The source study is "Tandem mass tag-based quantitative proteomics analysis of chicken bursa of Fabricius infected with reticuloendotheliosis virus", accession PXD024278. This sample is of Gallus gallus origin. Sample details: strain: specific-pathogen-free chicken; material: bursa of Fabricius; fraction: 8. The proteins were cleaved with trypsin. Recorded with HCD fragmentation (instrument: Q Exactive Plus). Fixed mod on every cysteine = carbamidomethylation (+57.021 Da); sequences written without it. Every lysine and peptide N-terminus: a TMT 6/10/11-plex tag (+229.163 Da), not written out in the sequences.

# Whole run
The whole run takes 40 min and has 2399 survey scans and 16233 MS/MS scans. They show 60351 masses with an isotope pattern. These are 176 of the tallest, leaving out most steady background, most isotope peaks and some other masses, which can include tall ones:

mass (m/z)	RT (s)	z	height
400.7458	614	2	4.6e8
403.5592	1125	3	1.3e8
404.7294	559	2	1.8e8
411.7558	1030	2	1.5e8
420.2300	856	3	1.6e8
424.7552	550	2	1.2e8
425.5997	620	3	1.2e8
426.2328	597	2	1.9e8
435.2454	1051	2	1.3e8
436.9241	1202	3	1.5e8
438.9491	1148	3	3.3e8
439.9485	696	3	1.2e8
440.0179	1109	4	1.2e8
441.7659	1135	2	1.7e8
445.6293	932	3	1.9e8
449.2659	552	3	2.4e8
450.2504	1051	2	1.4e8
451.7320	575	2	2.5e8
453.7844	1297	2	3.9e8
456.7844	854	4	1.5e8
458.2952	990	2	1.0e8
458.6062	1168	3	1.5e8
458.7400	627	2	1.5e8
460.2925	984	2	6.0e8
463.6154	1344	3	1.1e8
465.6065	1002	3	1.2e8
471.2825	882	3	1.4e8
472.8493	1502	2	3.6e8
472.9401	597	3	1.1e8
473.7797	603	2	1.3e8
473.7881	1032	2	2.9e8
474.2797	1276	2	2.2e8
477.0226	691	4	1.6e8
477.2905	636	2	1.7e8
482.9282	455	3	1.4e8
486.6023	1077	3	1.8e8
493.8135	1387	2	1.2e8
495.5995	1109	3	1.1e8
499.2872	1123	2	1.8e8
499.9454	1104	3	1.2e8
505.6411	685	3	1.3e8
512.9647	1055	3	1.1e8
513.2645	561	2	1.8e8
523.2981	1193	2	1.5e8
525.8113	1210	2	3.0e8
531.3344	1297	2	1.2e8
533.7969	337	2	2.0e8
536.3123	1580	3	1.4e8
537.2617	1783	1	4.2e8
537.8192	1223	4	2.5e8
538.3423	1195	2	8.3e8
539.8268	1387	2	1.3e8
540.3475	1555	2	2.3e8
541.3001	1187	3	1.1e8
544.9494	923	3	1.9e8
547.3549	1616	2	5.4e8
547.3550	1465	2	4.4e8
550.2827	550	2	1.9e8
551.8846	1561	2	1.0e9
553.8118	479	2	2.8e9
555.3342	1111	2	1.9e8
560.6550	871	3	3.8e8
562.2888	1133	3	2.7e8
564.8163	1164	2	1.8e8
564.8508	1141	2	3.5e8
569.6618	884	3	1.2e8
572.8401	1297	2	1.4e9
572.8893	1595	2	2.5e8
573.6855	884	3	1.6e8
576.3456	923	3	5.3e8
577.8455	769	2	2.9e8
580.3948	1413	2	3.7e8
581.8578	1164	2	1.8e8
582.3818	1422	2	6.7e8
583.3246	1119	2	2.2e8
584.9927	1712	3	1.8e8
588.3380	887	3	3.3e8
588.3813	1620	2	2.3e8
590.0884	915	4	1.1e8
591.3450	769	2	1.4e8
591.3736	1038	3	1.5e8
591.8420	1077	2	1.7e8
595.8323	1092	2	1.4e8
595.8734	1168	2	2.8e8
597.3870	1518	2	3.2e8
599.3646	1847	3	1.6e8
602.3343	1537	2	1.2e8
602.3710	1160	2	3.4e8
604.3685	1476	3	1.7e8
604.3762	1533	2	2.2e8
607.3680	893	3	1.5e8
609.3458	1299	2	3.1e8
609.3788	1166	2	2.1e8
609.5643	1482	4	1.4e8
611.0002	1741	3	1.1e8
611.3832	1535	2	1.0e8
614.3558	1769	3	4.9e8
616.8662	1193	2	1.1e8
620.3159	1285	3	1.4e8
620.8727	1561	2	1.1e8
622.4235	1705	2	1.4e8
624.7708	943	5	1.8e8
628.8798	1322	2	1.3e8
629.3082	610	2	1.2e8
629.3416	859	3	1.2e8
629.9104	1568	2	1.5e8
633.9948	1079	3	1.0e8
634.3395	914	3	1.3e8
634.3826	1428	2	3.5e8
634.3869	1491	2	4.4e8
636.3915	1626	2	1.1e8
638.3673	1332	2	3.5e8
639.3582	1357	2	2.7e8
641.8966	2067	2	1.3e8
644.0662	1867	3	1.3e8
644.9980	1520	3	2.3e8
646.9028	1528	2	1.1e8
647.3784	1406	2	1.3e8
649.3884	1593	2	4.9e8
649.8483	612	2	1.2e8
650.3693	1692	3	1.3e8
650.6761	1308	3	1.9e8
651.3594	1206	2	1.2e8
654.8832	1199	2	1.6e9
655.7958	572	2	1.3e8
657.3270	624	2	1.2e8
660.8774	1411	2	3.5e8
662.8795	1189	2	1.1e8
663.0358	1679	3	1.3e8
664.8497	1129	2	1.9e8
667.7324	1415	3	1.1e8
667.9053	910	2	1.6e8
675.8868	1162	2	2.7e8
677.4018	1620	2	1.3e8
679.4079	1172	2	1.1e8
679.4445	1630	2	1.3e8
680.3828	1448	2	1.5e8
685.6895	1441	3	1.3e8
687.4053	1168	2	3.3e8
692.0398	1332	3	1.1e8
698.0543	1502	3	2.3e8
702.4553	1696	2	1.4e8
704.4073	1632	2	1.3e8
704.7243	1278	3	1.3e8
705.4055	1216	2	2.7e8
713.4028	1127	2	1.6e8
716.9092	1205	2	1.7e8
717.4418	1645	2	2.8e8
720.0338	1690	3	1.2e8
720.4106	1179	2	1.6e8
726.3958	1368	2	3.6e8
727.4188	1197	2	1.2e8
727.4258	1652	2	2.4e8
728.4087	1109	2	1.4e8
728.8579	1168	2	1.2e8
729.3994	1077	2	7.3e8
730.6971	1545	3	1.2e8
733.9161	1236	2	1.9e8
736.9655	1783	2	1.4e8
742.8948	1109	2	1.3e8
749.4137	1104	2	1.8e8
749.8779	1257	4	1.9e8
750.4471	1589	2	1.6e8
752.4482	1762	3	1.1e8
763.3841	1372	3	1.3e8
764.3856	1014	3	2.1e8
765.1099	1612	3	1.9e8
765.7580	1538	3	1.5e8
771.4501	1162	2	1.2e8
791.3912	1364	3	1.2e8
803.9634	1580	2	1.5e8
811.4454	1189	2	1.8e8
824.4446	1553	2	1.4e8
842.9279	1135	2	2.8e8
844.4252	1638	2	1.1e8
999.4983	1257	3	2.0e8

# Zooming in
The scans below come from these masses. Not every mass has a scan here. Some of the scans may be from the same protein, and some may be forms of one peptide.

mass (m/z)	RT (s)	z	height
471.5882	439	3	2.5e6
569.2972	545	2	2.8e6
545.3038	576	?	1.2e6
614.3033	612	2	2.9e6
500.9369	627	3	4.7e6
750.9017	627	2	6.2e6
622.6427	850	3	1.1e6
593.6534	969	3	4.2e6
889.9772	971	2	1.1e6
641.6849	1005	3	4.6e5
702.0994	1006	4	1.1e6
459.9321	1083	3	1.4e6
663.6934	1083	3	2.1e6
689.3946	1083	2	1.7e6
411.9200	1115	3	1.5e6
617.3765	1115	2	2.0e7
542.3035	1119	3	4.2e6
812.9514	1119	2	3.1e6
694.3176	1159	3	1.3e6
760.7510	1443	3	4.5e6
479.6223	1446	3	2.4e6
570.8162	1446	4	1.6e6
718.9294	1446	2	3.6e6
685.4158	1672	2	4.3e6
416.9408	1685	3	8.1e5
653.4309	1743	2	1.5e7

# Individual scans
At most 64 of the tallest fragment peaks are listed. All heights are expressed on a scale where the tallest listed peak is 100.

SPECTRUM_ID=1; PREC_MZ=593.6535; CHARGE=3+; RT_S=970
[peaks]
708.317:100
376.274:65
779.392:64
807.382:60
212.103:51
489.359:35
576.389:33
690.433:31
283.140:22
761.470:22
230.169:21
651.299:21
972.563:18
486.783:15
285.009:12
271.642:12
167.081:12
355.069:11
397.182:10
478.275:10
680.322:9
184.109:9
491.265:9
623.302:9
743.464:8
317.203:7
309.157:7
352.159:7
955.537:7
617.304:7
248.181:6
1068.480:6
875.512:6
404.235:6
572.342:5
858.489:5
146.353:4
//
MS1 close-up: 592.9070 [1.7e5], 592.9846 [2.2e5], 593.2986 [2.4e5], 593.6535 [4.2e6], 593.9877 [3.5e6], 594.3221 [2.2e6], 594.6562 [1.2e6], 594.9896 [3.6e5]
Peptide candidates:
* SSSCGVPNANSIK - secure, 99%
Source protein: Smoothelin (SMTN, A0A8V0ZU10)
Annotated peaks:
708.317	b5
376.274	y1
779.392	a6
807.382	b6
212.103	PN internal
489.359	y2
576.389	y3
690.433	y4
283.140	PNA internal
761.470	y5
230.169	intact tag
651.299	b4
972.563	y7
486.783	y7²⁺
397.182	PNAN internal
478.275	y7-NH3²⁺
680.322	a5
184.109	PN-CO internal
491.265	b3
623.302	a4
743.464	y5-H2O
317.203	b1
955.537	y7-NH3
875.512	y6
404.235	b2
858.489	y6-NH3

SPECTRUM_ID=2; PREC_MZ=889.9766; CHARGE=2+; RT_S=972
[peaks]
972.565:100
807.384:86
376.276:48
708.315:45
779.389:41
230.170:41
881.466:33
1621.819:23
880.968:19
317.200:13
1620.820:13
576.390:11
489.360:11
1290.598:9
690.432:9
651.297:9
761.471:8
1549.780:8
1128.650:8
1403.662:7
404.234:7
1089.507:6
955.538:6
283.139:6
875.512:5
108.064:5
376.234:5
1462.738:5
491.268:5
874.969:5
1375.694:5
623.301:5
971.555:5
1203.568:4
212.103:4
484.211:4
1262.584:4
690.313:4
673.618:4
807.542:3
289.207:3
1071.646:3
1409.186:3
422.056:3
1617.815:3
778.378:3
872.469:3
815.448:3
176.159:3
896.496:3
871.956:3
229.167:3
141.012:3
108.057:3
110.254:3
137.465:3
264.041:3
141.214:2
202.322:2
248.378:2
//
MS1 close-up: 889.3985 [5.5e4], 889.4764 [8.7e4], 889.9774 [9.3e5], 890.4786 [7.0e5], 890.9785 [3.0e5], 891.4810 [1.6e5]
The same neutral mass as scan 1, at another charge and at about the same time. Recurring here: that scan's b6, y1, y2, y3, y4, y5, y6 and y7.
Peptide candidates:
* SSSCGVPNANSIK - secure, 99%
Source protein: Smoothelin (SMTN, A0A8V0ZU10)
Annotated peaks:
972.565	y7
807.384	b6
376.276	y1
708.315	b5
779.389	a6
230.170	intact tag
881.466	p-NH3²⁺
880.968	p-H2O²⁺
317.200	b1
576.390	y3
489.360	y2
1290.598	b11
690.432	y4
651.297	b4
761.471	y5
1128.650	y9
1403.662	b12
404.234	b2
1089.507	b9
955.538	y7-NH3
283.139	PNA internal
875.512	y6
376.234	a2
1462.738	y12
491.268	b3
1375.694	y11
623.301	a4
1203.568	b10
212.103	PN internal
484.211	PNANS internal
690.313	b5-H2O
289.207	a1
1071.646	y8

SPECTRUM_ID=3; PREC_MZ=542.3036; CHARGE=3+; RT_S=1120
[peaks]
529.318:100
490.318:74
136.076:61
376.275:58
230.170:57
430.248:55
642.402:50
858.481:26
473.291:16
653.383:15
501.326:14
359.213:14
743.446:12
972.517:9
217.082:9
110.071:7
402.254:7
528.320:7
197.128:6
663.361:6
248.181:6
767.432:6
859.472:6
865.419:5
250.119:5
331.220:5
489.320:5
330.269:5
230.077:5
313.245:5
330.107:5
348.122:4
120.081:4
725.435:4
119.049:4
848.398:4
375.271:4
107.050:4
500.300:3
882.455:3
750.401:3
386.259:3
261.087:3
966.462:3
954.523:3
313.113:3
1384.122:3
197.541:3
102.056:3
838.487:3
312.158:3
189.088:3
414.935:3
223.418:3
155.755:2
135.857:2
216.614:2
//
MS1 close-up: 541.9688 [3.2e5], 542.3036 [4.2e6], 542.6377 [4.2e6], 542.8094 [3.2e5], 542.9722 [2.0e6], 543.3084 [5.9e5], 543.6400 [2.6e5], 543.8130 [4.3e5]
Peptide candidates:
* EAVLTDNYNK - secure, 99%
Source protein: Plexin-B2 (PLXNB2, A0A8V0X4N3)
Annotated peaks:
529.318	b3
490.318	y2
136.076	imm(Y)
376.275	y1
230.170	intact tag
430.248	b2
642.402	b4
858.481	b6
473.291	y2-NH3
653.383	y3
501.326	a3
359.213	b1
743.446	b5
972.517	b7
217.082	TD internal
402.254	a2
767.432	y4
865.419	y5-NH3
331.220	a1
230.077	DN internal
725.435	b5-H2O
882.455	y5
750.401	y4-NH3
966.462	y6-NH3
102.056	imm(E)
189.088	TD-CO internal

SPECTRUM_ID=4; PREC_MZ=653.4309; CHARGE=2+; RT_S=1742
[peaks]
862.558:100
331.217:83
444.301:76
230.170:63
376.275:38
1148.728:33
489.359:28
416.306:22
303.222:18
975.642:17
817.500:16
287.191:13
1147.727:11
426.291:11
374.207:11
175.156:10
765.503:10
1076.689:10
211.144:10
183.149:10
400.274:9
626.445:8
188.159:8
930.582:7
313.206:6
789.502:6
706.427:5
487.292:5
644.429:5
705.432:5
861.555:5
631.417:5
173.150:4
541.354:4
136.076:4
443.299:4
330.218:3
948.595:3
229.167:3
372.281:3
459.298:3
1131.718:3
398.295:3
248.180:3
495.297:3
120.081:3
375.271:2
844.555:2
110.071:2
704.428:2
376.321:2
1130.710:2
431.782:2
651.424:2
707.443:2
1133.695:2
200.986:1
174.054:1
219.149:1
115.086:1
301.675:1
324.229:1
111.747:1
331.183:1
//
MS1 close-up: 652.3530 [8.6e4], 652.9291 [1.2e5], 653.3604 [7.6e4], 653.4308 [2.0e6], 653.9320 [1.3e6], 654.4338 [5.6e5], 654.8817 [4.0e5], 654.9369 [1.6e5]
Peptide candidates:
* TLPIYLK - uncertain, 45%
Source protein: Complement C3 (A0A8V0X8L8), if the peptide is right
Annotated peaks:
862.558	y5
331.217	b1
444.301	b2
230.170	intact tag
376.275	y1
489.359	y2
416.306	a2
303.222	a1
975.642	y6
817.500	b5
426.291	b2-H2O
374.207	PIY internal
765.503	y4
211.144	LP internal
183.149	LP-CO internal
930.582	b6
789.502	a5
487.292	LPIY internal
644.429	p-H2O²⁺
541.354	b3
136.076	imm(Y)
431.782	y5²⁺
324.229	LPI internal

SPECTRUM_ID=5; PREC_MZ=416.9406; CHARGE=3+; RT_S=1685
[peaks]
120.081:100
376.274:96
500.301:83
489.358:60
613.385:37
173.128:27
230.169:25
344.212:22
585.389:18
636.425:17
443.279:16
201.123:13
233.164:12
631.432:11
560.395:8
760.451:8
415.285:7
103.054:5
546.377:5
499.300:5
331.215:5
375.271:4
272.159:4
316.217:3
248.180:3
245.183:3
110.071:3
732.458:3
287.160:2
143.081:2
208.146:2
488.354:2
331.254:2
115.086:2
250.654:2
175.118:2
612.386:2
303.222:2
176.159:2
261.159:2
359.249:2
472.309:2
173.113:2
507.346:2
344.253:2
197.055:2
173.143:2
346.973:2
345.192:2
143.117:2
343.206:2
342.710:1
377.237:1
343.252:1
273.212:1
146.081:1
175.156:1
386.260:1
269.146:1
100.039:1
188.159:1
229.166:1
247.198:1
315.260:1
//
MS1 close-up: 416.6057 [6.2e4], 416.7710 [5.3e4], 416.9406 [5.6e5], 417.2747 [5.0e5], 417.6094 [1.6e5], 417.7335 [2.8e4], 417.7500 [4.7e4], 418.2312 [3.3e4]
Peptide candidates:
* NVGIFLK - favoured, 75%
* NVGLFLK - outside chance, 20%
The sequence fits with Ile and with Leu.
Source protein: FACT complex subunit (A0A8V0X2U7)
Annotated peaks for the leading candidate:
120.081	imm(F)
376.274	y1
500.301	b3
489.358	y2
613.385	b4
230.169	intact tag
344.212	b1
585.389	a4
636.425	y3
443.279	b2
233.164	IF-CO internal
760.451	b5
415.285	a2
316.217	a1
245.183	y2²⁺
732.458	a5
261.159	IF internal
359.249	y1-NH3
472.309	a3

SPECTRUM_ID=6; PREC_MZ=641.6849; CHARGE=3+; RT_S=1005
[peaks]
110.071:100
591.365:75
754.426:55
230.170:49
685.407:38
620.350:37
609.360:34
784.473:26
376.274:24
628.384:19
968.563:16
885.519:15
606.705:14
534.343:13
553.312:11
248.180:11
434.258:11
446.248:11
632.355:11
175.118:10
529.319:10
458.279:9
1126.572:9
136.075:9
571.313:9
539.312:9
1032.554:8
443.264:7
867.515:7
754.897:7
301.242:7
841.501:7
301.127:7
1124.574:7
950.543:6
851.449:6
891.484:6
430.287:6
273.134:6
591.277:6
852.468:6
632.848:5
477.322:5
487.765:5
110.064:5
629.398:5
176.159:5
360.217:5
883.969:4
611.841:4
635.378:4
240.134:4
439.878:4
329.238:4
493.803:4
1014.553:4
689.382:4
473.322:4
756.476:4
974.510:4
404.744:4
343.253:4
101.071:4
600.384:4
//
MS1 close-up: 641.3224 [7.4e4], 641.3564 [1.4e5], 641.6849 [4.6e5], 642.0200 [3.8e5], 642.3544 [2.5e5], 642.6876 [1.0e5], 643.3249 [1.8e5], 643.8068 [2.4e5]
Peptide candidates:
* VEAVGVTM[Oxidation]HYGGTK - secure, 99%
Source protein: Plexin-B2 (PLXNB2, A0A8V0X4N3)
Annotated peaks:
110.071	imm(H)
591.365	y4
754.426	y5
230.170	intact tag
685.407	b5
620.350	p-CH4SO³⁺
784.473	b6
376.274	y1
628.384	b4
968.563	b8-CH4SO
885.519	b7
534.343	y3
446.248	y6²⁺
529.319	b3
458.279	b2
136.075	imm(Y)
1032.554	b8
867.515	b7-H2O
301.242	a1
301.127	HY internal
891.484	y6
430.287	a2
273.134	HY-CO internal
477.322	y2
329.238	b1
1014.553	b8-H2O
756.476	a6

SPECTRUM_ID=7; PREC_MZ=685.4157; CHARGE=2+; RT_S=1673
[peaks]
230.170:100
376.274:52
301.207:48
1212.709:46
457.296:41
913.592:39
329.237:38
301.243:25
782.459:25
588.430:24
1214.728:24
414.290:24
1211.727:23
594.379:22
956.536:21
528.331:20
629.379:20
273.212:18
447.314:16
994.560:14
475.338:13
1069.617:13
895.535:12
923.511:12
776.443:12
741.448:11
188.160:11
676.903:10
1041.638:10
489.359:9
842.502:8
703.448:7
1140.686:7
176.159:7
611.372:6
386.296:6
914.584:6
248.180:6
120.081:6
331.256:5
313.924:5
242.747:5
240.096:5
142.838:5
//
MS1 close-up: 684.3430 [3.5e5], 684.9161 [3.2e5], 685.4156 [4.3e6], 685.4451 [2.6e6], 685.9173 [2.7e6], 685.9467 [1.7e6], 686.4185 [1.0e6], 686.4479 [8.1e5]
Peptide candidates:
* AINTFFAK - secure, 99%
Source protein: HTH La-type RNA-binding domain-containing protein (RCJMB04_3f2, Q5F449)
Annotated peaks:
230.170	intact tag
376.274	y1
301.207	b1
414.290	b2
594.379	y3
956.536	y6
528.331	b3
629.379	b4
273.212	a1
447.314	y2
994.560	b7
1069.617	y7
923.511	b6
776.443	b5
741.448	y4
676.903	p-NH3²⁺
842.502	y5
611.372	b4-H2O
386.296	a2
120.081	imm(F)

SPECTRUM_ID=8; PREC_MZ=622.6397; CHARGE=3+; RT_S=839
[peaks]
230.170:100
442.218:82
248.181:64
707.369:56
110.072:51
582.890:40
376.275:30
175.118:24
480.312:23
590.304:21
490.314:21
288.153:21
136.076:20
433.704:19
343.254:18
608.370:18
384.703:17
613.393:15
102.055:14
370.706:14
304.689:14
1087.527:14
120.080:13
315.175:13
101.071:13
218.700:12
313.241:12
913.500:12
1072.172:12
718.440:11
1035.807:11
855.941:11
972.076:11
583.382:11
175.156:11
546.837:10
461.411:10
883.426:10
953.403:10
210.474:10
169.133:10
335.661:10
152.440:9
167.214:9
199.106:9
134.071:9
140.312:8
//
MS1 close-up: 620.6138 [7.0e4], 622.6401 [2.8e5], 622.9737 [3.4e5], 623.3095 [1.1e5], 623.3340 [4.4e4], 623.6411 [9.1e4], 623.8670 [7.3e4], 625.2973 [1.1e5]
Peptide candidates:
* IHQCDFEGCNK - secure, 99%
Source protein: KLF transcription factor 8 (KLF8, A0A8V0YJL9)
Annotated peaks:
230.170	intact tag
442.218	b5²⁺
707.369	y4
110.072	imm(H)
376.275	y1
480.312	b2
490.314	y2
433.704	b5-NH3²⁺
343.254	b1
608.370	b3
384.703	b4²⁺
102.055	imm(E)
304.689	b3²⁺
120.080	imm(F)
101.071	imm(Q)
883.426	b5

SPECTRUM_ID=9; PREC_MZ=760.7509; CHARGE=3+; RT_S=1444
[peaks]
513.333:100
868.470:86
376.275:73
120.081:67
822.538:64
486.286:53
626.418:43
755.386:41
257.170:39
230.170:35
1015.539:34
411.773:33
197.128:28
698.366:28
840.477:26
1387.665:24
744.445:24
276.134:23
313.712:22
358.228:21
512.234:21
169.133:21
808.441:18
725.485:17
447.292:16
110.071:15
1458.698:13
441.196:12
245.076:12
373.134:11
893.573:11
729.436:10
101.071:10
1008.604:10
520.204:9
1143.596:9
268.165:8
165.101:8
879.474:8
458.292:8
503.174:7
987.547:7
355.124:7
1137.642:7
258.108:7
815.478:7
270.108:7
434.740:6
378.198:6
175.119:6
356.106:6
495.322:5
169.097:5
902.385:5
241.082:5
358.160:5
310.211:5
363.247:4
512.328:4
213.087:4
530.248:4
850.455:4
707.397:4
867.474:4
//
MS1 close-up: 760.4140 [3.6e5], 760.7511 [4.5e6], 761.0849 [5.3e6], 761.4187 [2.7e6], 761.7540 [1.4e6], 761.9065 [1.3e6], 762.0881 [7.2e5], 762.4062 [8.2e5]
Peptide candidates:
* QQPDGLFQEDAPVIHK - secure, 99%
Source protein: Complement C3 (A0A8V0X8L8)
Annotated peaks:
513.333	y2
868.470	b6
376.275	y1
120.081	imm(F)
822.538	y5
486.286	b2
626.418	y3
755.386	b5
257.170	y2²⁺
230.170	intact tag
1015.539	b7
411.773	y5²⁺
197.128	PV internal
698.366	b4
840.477	a6
1387.665	b10
276.134	FQ internal
313.712	y3²⁺
358.228	b1
169.133	PV-CO internal
725.485	y4
447.292	y6²⁺
110.071	imm(H)
1458.698	b11
245.076	ED internal
373.134	QED internal
893.573	y6
101.071	imm(Q)
1008.604	y7
520.204	FQED internal
1143.596	b8
268.165	APV internal
458.292	a2
987.547	a7
355.124	QED-H2O internal
1137.642	y8
258.108	QE internal
270.108	PDG internal
495.322	y2-H2O
169.097	AP internal
310.211	PVI internal
363.247	y4²⁺
213.087	PD internal
850.455	b6-H2O

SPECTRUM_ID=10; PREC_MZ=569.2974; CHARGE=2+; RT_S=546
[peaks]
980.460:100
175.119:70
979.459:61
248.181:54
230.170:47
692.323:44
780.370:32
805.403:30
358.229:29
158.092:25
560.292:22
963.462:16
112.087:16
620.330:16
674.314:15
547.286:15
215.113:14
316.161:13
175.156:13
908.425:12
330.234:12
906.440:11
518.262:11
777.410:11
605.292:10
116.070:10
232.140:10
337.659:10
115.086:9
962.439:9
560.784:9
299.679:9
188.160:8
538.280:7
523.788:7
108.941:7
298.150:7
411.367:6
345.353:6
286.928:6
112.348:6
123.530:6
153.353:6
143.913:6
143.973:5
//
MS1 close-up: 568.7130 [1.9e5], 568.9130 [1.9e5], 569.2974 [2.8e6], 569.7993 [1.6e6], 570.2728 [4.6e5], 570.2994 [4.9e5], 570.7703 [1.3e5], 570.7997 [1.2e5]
Peptide candidates:
* QCSSLTGR - secure, 99%
Source protein: Death domain-associated protein 6 (A0A8V0XAB0)
Annotated peaks:
175.119	y1
230.170	intact tag
692.323	b4
780.370	y7
805.403	b5
358.229	b1
158.092	y1-NH3
560.292	p-H2O²⁺
963.462	b7
112.087	imm(R-NH3)
620.330	y6
674.314	b4-H2O
215.113	y2-NH3
316.161	y3-NH3
330.234	a1
906.440	b6
518.262	b2
777.410	a5
605.292	b3
232.140	y2
560.784	p-NH3²⁺

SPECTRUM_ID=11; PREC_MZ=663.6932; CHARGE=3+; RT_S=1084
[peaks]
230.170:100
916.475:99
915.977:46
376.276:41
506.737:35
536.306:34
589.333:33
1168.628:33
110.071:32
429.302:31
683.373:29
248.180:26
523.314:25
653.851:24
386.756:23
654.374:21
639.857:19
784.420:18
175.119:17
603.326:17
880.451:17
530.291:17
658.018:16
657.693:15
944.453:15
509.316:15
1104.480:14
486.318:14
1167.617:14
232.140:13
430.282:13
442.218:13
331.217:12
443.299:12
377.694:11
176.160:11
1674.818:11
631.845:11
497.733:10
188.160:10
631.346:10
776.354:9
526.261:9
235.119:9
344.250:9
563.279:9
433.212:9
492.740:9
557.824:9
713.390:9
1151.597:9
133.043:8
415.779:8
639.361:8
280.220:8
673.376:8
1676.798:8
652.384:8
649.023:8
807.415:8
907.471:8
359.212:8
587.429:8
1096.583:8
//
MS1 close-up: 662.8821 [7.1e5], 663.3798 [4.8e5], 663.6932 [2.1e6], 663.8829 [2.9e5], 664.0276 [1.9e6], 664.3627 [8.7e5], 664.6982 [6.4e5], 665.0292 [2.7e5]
Peptide candidates:
* KQGLCCTFCK - secure, 99%
Source protein: Diacylglycerol kinase (DGKA, A0A8V0ZZL0)
Annotated peaks:
230.170	intact tag
376.276	y1
536.306	y2
683.373	y3
523.314	b5²⁺
653.851	b7²⁺
386.756	b3²⁺
784.420	y4
603.326	b6²⁺
658.018	p-NH3³⁺
657.693	p-H2O³⁺
944.453	y5
1104.480	y6
443.299	b4²⁺
133.043	imm(C(cam))
587.429	b1

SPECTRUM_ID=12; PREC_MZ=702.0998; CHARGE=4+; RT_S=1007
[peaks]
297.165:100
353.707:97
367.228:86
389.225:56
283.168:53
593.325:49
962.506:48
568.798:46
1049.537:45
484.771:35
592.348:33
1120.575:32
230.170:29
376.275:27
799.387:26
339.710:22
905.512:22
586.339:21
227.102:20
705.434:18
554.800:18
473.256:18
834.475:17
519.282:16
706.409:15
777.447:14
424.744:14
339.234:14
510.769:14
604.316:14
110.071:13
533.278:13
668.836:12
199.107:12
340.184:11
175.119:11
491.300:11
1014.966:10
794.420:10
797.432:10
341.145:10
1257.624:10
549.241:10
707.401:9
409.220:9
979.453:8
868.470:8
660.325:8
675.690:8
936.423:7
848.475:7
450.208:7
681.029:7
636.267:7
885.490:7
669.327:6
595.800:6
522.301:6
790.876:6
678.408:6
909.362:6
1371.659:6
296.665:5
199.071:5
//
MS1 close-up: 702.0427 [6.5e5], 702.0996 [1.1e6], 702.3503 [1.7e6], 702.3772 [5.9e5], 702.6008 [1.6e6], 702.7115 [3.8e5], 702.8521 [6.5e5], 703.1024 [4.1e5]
Peptide candidates:
* HPELAASGSEPENHASPASNALSFR - secure, 99%
Source protein: TBC1 domain family member 24 (TBC1D24, A0A1D5P4W1)
Annotated peaks:
297.165	b3²⁺
353.707	b4²⁺
367.228	b1
389.225	b5²⁺
593.325	b3
962.506	y9
1049.537	y10
1120.575	y11
230.170	intact tag
799.387	y15²⁺
227.102	PE internal
706.409	b4
777.447	b5
424.744	b6²⁺
339.234	a1
110.071	imm(H)
199.107	PE-CO internal
340.184	PEL internal
175.119	y1
1014.966	y20²⁺
794.420	y7
341.145	PEN internal
1257.624	y12
549.241	PENHA internal
409.220	y3
979.453	y19²⁺
848.475	b6
595.800	b10-H2O²⁺
522.301	y4
790.876	y15-NH3²⁺
678.408	a4
1371.659	y13

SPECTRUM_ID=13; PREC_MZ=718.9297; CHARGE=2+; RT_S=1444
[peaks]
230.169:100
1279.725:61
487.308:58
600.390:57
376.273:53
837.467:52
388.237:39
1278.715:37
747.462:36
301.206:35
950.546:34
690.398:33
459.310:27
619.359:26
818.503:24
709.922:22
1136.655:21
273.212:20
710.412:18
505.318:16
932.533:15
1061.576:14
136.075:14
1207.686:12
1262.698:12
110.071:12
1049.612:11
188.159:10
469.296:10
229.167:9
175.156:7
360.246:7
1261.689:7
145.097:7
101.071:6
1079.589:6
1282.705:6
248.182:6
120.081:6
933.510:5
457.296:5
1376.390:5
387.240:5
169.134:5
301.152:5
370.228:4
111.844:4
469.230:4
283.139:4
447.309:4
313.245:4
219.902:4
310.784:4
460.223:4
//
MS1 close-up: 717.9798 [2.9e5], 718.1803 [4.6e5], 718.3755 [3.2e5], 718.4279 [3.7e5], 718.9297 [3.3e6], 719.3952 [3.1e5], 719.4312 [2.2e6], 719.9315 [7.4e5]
Peptide candidates:
* ASVLFANEK - secure, 99%
Source protein: Cell division cycle protein 27 homolog (CDC27, A0A8V1A7I1)
Annotated peaks:
230.169	intact tag
487.308	b3
600.390	b4
376.273	y1
837.467	y5
388.237	b2
747.462	b5
301.206	b1
950.546	y6
690.398	y4
459.310	a3
619.359	y3
818.503	b6
709.922	p-H2O²⁺
1136.655	y8
273.212	a1
710.412	p-NH3²⁺
505.318	y2
932.533	b7
1061.576	b8
1049.612	y7
469.296	b3-H2O
360.246	a2
120.081	imm(F)
933.510	y6-NH3
370.228	b2-H2O

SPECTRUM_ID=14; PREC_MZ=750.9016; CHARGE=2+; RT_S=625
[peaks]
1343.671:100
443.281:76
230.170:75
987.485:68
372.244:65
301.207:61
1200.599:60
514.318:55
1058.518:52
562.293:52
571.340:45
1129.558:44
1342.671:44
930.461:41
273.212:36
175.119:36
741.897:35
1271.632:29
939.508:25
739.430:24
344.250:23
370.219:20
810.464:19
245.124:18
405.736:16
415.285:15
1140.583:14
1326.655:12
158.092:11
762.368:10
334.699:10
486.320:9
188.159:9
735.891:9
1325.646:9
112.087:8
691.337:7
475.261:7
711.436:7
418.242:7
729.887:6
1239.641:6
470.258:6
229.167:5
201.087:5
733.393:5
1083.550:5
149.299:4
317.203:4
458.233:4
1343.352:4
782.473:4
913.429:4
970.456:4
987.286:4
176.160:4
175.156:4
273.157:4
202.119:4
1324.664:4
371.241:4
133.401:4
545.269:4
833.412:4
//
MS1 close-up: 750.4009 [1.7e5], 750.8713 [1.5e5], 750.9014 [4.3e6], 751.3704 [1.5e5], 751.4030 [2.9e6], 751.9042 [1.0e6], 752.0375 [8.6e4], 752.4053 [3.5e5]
Peptide candidates:
* AAAAGPAAESGGVSR - secure, 99%
Source protein: phosphatidylinositol-3,5-bisphosphate 3-phosphatase (MTMR1, A0A1D5P2Z0)
Annotated peaks:
443.281	b3
230.170	intact tag
987.485	y11
372.244	b2
301.207	b1
1200.599	y14
514.318	b4
1058.518	y12
562.293	y6
571.340	b5
1129.558	y13
930.461	y10
273.212	a1
175.119	y1
741.897	p-H2O²⁺
939.508	b9
739.430	b7
344.250	a2
810.464	b8
245.124	y2-NH3
415.285	a3
1140.583	b12
158.092	y1-NH3
762.368	y8
486.320	a4
112.087	imm(R-NH3)
691.337	y7
475.261	y5
711.436	a7
418.242	y4
1239.641	b13
201.087	AE internal
458.233	y5-NH3
782.473	a8
913.429	y10-NH3
970.456	y11-NH3
545.269	y6-NH3
833.412	y9

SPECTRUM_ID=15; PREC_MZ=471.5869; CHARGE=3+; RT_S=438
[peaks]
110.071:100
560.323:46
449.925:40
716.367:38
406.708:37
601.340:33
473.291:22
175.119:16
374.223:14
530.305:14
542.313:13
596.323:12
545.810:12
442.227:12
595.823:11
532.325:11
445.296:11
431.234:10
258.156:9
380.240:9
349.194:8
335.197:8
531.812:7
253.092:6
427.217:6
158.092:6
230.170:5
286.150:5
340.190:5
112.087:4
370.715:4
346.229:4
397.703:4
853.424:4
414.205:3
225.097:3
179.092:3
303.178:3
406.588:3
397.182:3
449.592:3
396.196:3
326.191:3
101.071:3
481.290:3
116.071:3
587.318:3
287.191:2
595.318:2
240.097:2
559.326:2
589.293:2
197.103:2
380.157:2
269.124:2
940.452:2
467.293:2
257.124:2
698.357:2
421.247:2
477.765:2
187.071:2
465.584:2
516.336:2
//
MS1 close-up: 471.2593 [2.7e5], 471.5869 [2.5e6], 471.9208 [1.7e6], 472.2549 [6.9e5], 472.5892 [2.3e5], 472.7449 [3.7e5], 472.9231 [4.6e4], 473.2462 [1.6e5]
Peptide candidates:
* GSVSHDAVQQR - secure, 99%
Source protein: RALBP1 associated Eps domain containing 1 (REPS1, A0A8V0XJ00)
Annotated peaks:
110.071	imm(H)
560.323	b4
716.367	y6
406.708	b6²⁺
601.340	y5
473.291	b3
175.119	y1
374.223	b2
530.305	y4
542.313	b4-H2O
442.227	b7²⁺
532.325	a4
445.296	a3
431.234	y3
349.194	b5²⁺
253.092	HD internal
427.217	y7²⁺
158.092	y1-NH3
230.170	intact tag
286.150	y2-NH3
340.190	b5-H2O²⁺
112.087	imm(R-NH3)
346.229	a2
397.703	b6-H2O²⁺
853.424	y7
414.205	y3-NH3
225.097	SH internal
303.178	y2
101.071	imm(Q)
287.191	b1
197.103	SH-CO internal
940.452	y8
257.124	QQ internal
698.357	y6-H2O
187.071	DA internal
465.584	p-H2O³⁺

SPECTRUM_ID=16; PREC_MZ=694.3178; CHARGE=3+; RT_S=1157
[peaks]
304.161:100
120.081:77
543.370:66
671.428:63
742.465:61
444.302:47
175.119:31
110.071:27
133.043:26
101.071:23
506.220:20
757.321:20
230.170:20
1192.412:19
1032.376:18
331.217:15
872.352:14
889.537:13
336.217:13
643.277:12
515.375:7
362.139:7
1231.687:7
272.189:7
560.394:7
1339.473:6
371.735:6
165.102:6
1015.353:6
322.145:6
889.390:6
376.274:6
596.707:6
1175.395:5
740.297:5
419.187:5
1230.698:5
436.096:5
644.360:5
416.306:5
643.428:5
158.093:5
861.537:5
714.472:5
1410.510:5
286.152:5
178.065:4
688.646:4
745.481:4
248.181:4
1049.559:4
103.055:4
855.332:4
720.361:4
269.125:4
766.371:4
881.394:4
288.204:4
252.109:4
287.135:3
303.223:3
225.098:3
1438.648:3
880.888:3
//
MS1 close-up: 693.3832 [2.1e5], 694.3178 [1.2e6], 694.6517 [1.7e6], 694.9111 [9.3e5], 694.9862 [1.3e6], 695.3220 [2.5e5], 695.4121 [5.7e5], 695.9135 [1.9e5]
Peptide candidates:
* TLVQAFCCDNHSDER - secure, 99%
Source protein: Structural maintenance of chromosomes protein 6 (SMC6, E1BWW3)
Annotated peaks:
304.161	y2
120.081	imm(F)
543.370	b3
671.428	b4
742.465	b5
444.302	b2
175.119	y1
110.071	imm(H)
133.043	imm(C(cam))
101.071	imm(Q)
506.220	y4
757.321	y6
230.170	intact tag
1192.412	y9
1032.376	y8
331.217	b1
872.352	y7
889.537	b6
643.277	y5
515.375	a3
1339.473	y10
1015.353	y8-NH3
322.145	y5²⁺
889.390	b13²⁺
596.707	y9²⁺
1175.395	y9-NH3
740.297	y6-NH3
419.187	y3
436.096	CCD internal
416.306	a2
158.093	y1-NH3
861.537	a6
714.472	a5
1410.510	y11
286.152	y2-H2O
688.646	p-NH3³⁺
1049.559	b7
881.394	b13-NH3²⁺ isotope
252.109	NH internal
287.135	y2-NH3
303.223	a1
225.098	HS internal
1438.648	b10
880.888	b13-NH3²⁺

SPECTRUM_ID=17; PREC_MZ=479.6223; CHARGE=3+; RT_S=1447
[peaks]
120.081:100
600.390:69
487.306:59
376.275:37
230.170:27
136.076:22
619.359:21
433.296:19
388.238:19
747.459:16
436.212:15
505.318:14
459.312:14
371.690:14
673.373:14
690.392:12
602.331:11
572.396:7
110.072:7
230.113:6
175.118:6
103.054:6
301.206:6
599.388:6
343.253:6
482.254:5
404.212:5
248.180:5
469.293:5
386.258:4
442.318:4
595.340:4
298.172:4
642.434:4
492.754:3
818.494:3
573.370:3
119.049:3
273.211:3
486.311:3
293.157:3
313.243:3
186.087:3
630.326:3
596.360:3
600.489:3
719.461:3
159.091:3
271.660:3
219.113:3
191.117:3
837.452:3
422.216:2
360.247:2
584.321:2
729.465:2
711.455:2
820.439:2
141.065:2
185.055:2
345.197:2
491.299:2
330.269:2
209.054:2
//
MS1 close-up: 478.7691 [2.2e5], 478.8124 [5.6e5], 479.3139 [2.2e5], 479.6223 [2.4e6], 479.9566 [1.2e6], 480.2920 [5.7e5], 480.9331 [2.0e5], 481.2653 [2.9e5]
The same neutral mass as scan 13, at another charge and at about the same time. Shared peaks include that scan's b3, b4, b5, b6, y1, y2, y3 and y4.
Peptide candidates:
* ASVLFANEK - secure, 99%
Source protein: Cell division cycle protein 27 homolog (CDC27, A0A8V1A7I1)
Annotated peaks:
120.081	imm(F)
600.390	b4
487.306	b3
376.275	y1
230.170	intact tag
619.359	y3
388.238	b2
747.459	b5
505.318	y2
459.312	a3
673.373	y4-NH3
690.392	y4
602.331	y3-NH3
572.396	a4
301.206	b1
469.293	b3-H2O
818.494	b6
273.211	a1
186.087	AN internal
719.461	a5
219.113	FA internal
191.117	FA-CO internal
360.247	a2
820.439	y5-NH3

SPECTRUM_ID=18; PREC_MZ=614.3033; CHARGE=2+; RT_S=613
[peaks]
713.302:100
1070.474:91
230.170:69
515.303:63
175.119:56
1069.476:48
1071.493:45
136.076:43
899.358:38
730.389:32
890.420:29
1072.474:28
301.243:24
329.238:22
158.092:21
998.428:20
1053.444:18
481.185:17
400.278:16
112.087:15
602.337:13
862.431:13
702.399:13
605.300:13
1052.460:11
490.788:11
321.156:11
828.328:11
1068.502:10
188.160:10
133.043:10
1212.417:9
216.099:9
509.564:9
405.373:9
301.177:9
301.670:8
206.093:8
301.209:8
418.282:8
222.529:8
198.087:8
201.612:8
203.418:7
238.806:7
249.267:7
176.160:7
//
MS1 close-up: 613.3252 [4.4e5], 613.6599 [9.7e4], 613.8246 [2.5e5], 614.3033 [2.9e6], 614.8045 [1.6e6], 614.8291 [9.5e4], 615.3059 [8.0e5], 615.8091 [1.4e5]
Peptide candidates:
* VADSQCYR - secure, 99%
Source protein: Structural maintenance of chromosomes protein 6 (SMC6, E1BWW3)
Annotated peaks:
713.302	y5
230.170	intact tag
515.303	b3
175.119	y1
136.076	imm(Y)
899.358	y7
730.389	b5
890.420	b6
301.243	a1
329.238	b1
158.092	y1-NH3
481.185	y3-NH3
400.278	b2
112.087	imm(R-NH3)
602.337	b4
862.431	a6
702.399	a5
605.300	p-H2O²⁺
321.156	y2-NH3
828.328	y6
133.043	imm(C(cam))
216.099	SQ internal
198.087	SQ-H2O internal

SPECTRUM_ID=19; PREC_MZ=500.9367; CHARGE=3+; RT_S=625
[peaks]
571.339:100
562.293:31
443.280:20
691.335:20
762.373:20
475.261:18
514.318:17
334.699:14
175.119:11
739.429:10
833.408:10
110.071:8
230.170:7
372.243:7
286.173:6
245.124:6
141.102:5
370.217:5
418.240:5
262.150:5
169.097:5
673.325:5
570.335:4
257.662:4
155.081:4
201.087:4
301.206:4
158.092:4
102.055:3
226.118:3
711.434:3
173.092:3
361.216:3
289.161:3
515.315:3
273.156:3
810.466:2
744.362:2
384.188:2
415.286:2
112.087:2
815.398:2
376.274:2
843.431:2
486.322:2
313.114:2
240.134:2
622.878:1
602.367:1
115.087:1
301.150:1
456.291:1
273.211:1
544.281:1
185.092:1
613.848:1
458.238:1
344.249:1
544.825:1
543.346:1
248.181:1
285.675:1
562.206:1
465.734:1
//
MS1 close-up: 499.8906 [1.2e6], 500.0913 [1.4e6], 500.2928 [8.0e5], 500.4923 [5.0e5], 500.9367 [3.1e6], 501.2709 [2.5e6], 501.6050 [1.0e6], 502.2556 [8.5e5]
The same neutral mass as scan 14, in a different charge state and at about the same time. Shared peaks include that scan's b8, y1, y4, y5, y6, y7, y8 and y9.
Peptide candidates:
* AAAAGPAAESGGVSR - secure, 99%
Source protein: phosphatidylinositol-3,5-bisphosphate 3-phosphatase (MTMR1, A0A1D5P2Z0)
Annotated peaks:
571.339	b5
562.293	y6
443.280	b3
691.335	y7
762.373	y8
475.261	y5
514.318	b4
175.119	y1
739.429	b7
833.408	y9
230.170	intact tag
372.243	b2
245.124	y2-NH3
141.102	PA-CO internal
418.240	y4
262.150	y2
169.097	PA internal
673.325	y7-H2O
155.081	GP internal
201.087	AE internal
301.206	b1
158.092	y1-NH3
102.055	imm(E)
226.118	AGP internal
711.434	a7
173.092	AE-CO internal
361.216	y3
810.466	b8
744.362	y8-H2O
415.286	a3
112.087	imm(R-NH3)
815.398	y9-H2O
486.322	a4
240.134	PAA internal
301.150	SGGV internal
273.211	a1
544.281	y6-H2O
458.238	y5-NH3
344.249	a2
543.346	a5
465.734	y10²⁺

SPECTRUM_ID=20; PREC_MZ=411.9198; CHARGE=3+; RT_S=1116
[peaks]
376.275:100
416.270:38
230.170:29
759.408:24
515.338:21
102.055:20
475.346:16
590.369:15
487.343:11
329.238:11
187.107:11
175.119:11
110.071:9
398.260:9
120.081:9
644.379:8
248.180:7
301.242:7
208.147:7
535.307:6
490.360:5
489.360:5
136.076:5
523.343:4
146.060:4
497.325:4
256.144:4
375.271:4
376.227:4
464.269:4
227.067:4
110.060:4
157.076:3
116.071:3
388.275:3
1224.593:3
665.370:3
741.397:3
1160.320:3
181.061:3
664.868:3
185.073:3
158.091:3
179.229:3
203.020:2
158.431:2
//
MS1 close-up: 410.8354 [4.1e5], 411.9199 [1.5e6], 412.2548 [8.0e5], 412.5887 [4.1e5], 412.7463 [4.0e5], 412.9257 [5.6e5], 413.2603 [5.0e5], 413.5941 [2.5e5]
Peptide candidates:
* VSVEDVK - secure, 99%
Source protein: Complement C3 (A0A8V0X8L8)
Annotated peaks:
376.275	y1
416.270	b2
230.170	intact tag
759.408	b5
515.338	b3
102.055	imm(E)
475.346	y2
590.369	y3
487.343	a3
329.238	b1
187.107	SV internal
398.260	b2-H2O
644.379	b4
301.242	a1
497.325	b3-H2O
388.275	a2
741.397	b5-H2O

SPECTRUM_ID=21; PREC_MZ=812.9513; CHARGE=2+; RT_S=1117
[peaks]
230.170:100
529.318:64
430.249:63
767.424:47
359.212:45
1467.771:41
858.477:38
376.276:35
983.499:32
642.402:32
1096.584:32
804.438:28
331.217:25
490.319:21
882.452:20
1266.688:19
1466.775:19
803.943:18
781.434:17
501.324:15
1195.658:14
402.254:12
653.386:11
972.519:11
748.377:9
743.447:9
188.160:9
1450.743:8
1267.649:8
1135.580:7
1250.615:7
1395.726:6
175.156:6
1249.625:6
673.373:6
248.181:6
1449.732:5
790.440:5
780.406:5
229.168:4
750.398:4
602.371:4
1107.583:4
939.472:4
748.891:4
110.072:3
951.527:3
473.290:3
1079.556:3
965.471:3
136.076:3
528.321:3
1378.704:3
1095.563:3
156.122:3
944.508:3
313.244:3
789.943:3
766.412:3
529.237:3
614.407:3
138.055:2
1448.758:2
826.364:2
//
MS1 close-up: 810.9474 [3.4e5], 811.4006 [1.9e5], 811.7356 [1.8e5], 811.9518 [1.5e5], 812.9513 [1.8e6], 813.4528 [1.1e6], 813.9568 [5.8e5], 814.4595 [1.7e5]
The same neutral mass as scan 3, in a different charge state and at about the same time. Shared peaks include scan 3's b5, b6, b7, y1, y2, y3, y4 and y5.
Peptide candidates:
* EAVLTDNYNK - secure, 99%
Source protein: Plexin-B2 (PLXNB2, A0A8V0X4N3)
Annotated peaks:
230.170	intact tag
529.318	b3
430.249	b2
767.424	y4
359.212	b1
858.477	b6
376.276	y1
983.499	y6
642.402	b4
1096.584	y7
804.438	p-NH3²⁺
331.217	a1
490.319	y2
882.452	y5
1266.688	y9
803.943	p-H2O²⁺
501.324	a3
1195.658	y8
402.254	a2
653.386	y3
972.519	b7
743.447	b5
1135.580	b8
1249.625	b9
750.398	y4-NH3
1107.583	a8
473.290	y2-NH3
1079.556	y7-NH3
136.076	imm(Y)
614.407	a4

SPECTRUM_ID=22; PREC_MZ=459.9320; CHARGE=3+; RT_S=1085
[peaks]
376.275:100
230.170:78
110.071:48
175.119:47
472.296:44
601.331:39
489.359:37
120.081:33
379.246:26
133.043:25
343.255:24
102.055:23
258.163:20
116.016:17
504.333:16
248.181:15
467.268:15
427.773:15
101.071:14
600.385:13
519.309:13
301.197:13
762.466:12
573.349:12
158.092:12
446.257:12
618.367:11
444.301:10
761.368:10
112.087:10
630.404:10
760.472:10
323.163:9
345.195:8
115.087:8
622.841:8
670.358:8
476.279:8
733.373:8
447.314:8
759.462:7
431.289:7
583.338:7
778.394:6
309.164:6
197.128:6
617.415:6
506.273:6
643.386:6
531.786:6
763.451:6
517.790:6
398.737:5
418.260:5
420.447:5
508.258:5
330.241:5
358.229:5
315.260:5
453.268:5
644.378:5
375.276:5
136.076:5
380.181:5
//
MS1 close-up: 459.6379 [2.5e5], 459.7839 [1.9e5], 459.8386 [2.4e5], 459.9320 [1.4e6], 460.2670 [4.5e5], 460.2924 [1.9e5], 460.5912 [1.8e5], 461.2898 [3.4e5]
Peptide candidates:
* LEECQIK - probable, 90%
Source protein: Structural maintenance of chromosomes protein 6 (SMC6, E1BWW3)
Annotated peaks:
376.275	y1
230.170	intact tag
472.296	b2
489.359	y2
133.043	imm(C(cam))
343.255	b1
102.055	imm(E)
101.071	imm(Q)
600.385	y3-NH3
573.349	a3
444.301	a2
761.368	b4
733.373	a4
617.415	y3
315.260	a1

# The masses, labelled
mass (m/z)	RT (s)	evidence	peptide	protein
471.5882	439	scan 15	GSVSHDAVQQR	REPS1
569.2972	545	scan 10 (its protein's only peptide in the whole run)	QCSSLTGR	Death domain-associated protein 6 (A0A8V0XAB0) (rests on one peptide)
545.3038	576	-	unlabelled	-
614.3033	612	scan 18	VADSQCYR	SMC6
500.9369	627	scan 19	AAAAGPAAESGGVSR	MTMR1
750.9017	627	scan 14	AAAAGPAAESGGVSR	MTMR1
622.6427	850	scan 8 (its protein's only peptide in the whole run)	IHQCDFEGCNK	KLF8 (rests on one peptide)
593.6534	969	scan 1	SSSCGVPNANSIK	SMTN
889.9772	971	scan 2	SSSCGVPNANSIK	SMTN
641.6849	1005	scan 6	VEAVGVTM[Oxidation]HYGGTK	PLXNB2
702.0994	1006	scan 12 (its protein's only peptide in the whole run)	HPELAASGSEPENHASPASNALSFR	TBC1D24 (rests on one peptide)
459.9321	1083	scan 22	LEECQIK	SMC6
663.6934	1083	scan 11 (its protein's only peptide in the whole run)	KQGLCCTFCK	DGKA (rests on one peptide)
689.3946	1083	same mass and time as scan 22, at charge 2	LEECQIK	SMC6
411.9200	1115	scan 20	VSVEDVK	Complement C3 (A0A8V0X8L8)
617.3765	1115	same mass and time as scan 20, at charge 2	VSVEDVK	Complement C3 (A0A8V0X8L8)
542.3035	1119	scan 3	EAVLTDNYNK	PLXNB2
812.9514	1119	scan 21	EAVLTDNYNK	PLXNB2
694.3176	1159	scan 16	TLVQAFCCDNHSDER	SMC6
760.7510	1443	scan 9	QQPDGLFQEDAPVIHK	Complement C3 (A0A8V0X8L8)
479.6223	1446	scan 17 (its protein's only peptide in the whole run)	ASVLFANEK	CDC27 (rests on one peptide)
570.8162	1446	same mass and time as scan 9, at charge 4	QQPDGLFQEDAPVIHK	Complement C3 (A0A8V0X8L8)
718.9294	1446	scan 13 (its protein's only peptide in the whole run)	ASVLFANEK	CDC27 (rests on one peptide)
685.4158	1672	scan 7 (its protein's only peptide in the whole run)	AINTFFAK	HTH La-type RNA-binding domain-containing protein (Q5F449) (rests on one peptide)
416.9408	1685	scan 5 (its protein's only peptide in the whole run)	NVGIFLK (I or L uncertain)	FACT complex subunit (A0A8V0X2U7) (rests on one peptide)
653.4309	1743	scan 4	TLPIYLK (only a guess)	Complement C3 (A0A8V0X8L8), if the peptide is right

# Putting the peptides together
- Scans 3, 6 and 21: 2 peptides of Plexin-B2 (PLXNB2, A0A8V0X4N3). These scans cover residues 93-102 and 971-984 of its 1845 residues.
- Scans 9 and 20: 2 peptides of Complement C3 (A0A8V0X8L8). These scans cover residues 1301-1316 and 1552-1558 of its 1850 residues. Scan 4 may belong here too.
- Scans 16, 18 and 22: 3 peptides of Structural maintenance of chromosomes protein 6 (SMC6, E1BWW3). These scans cover residues 319-325, 537-551 and 1043-1050 of its 1096 residues.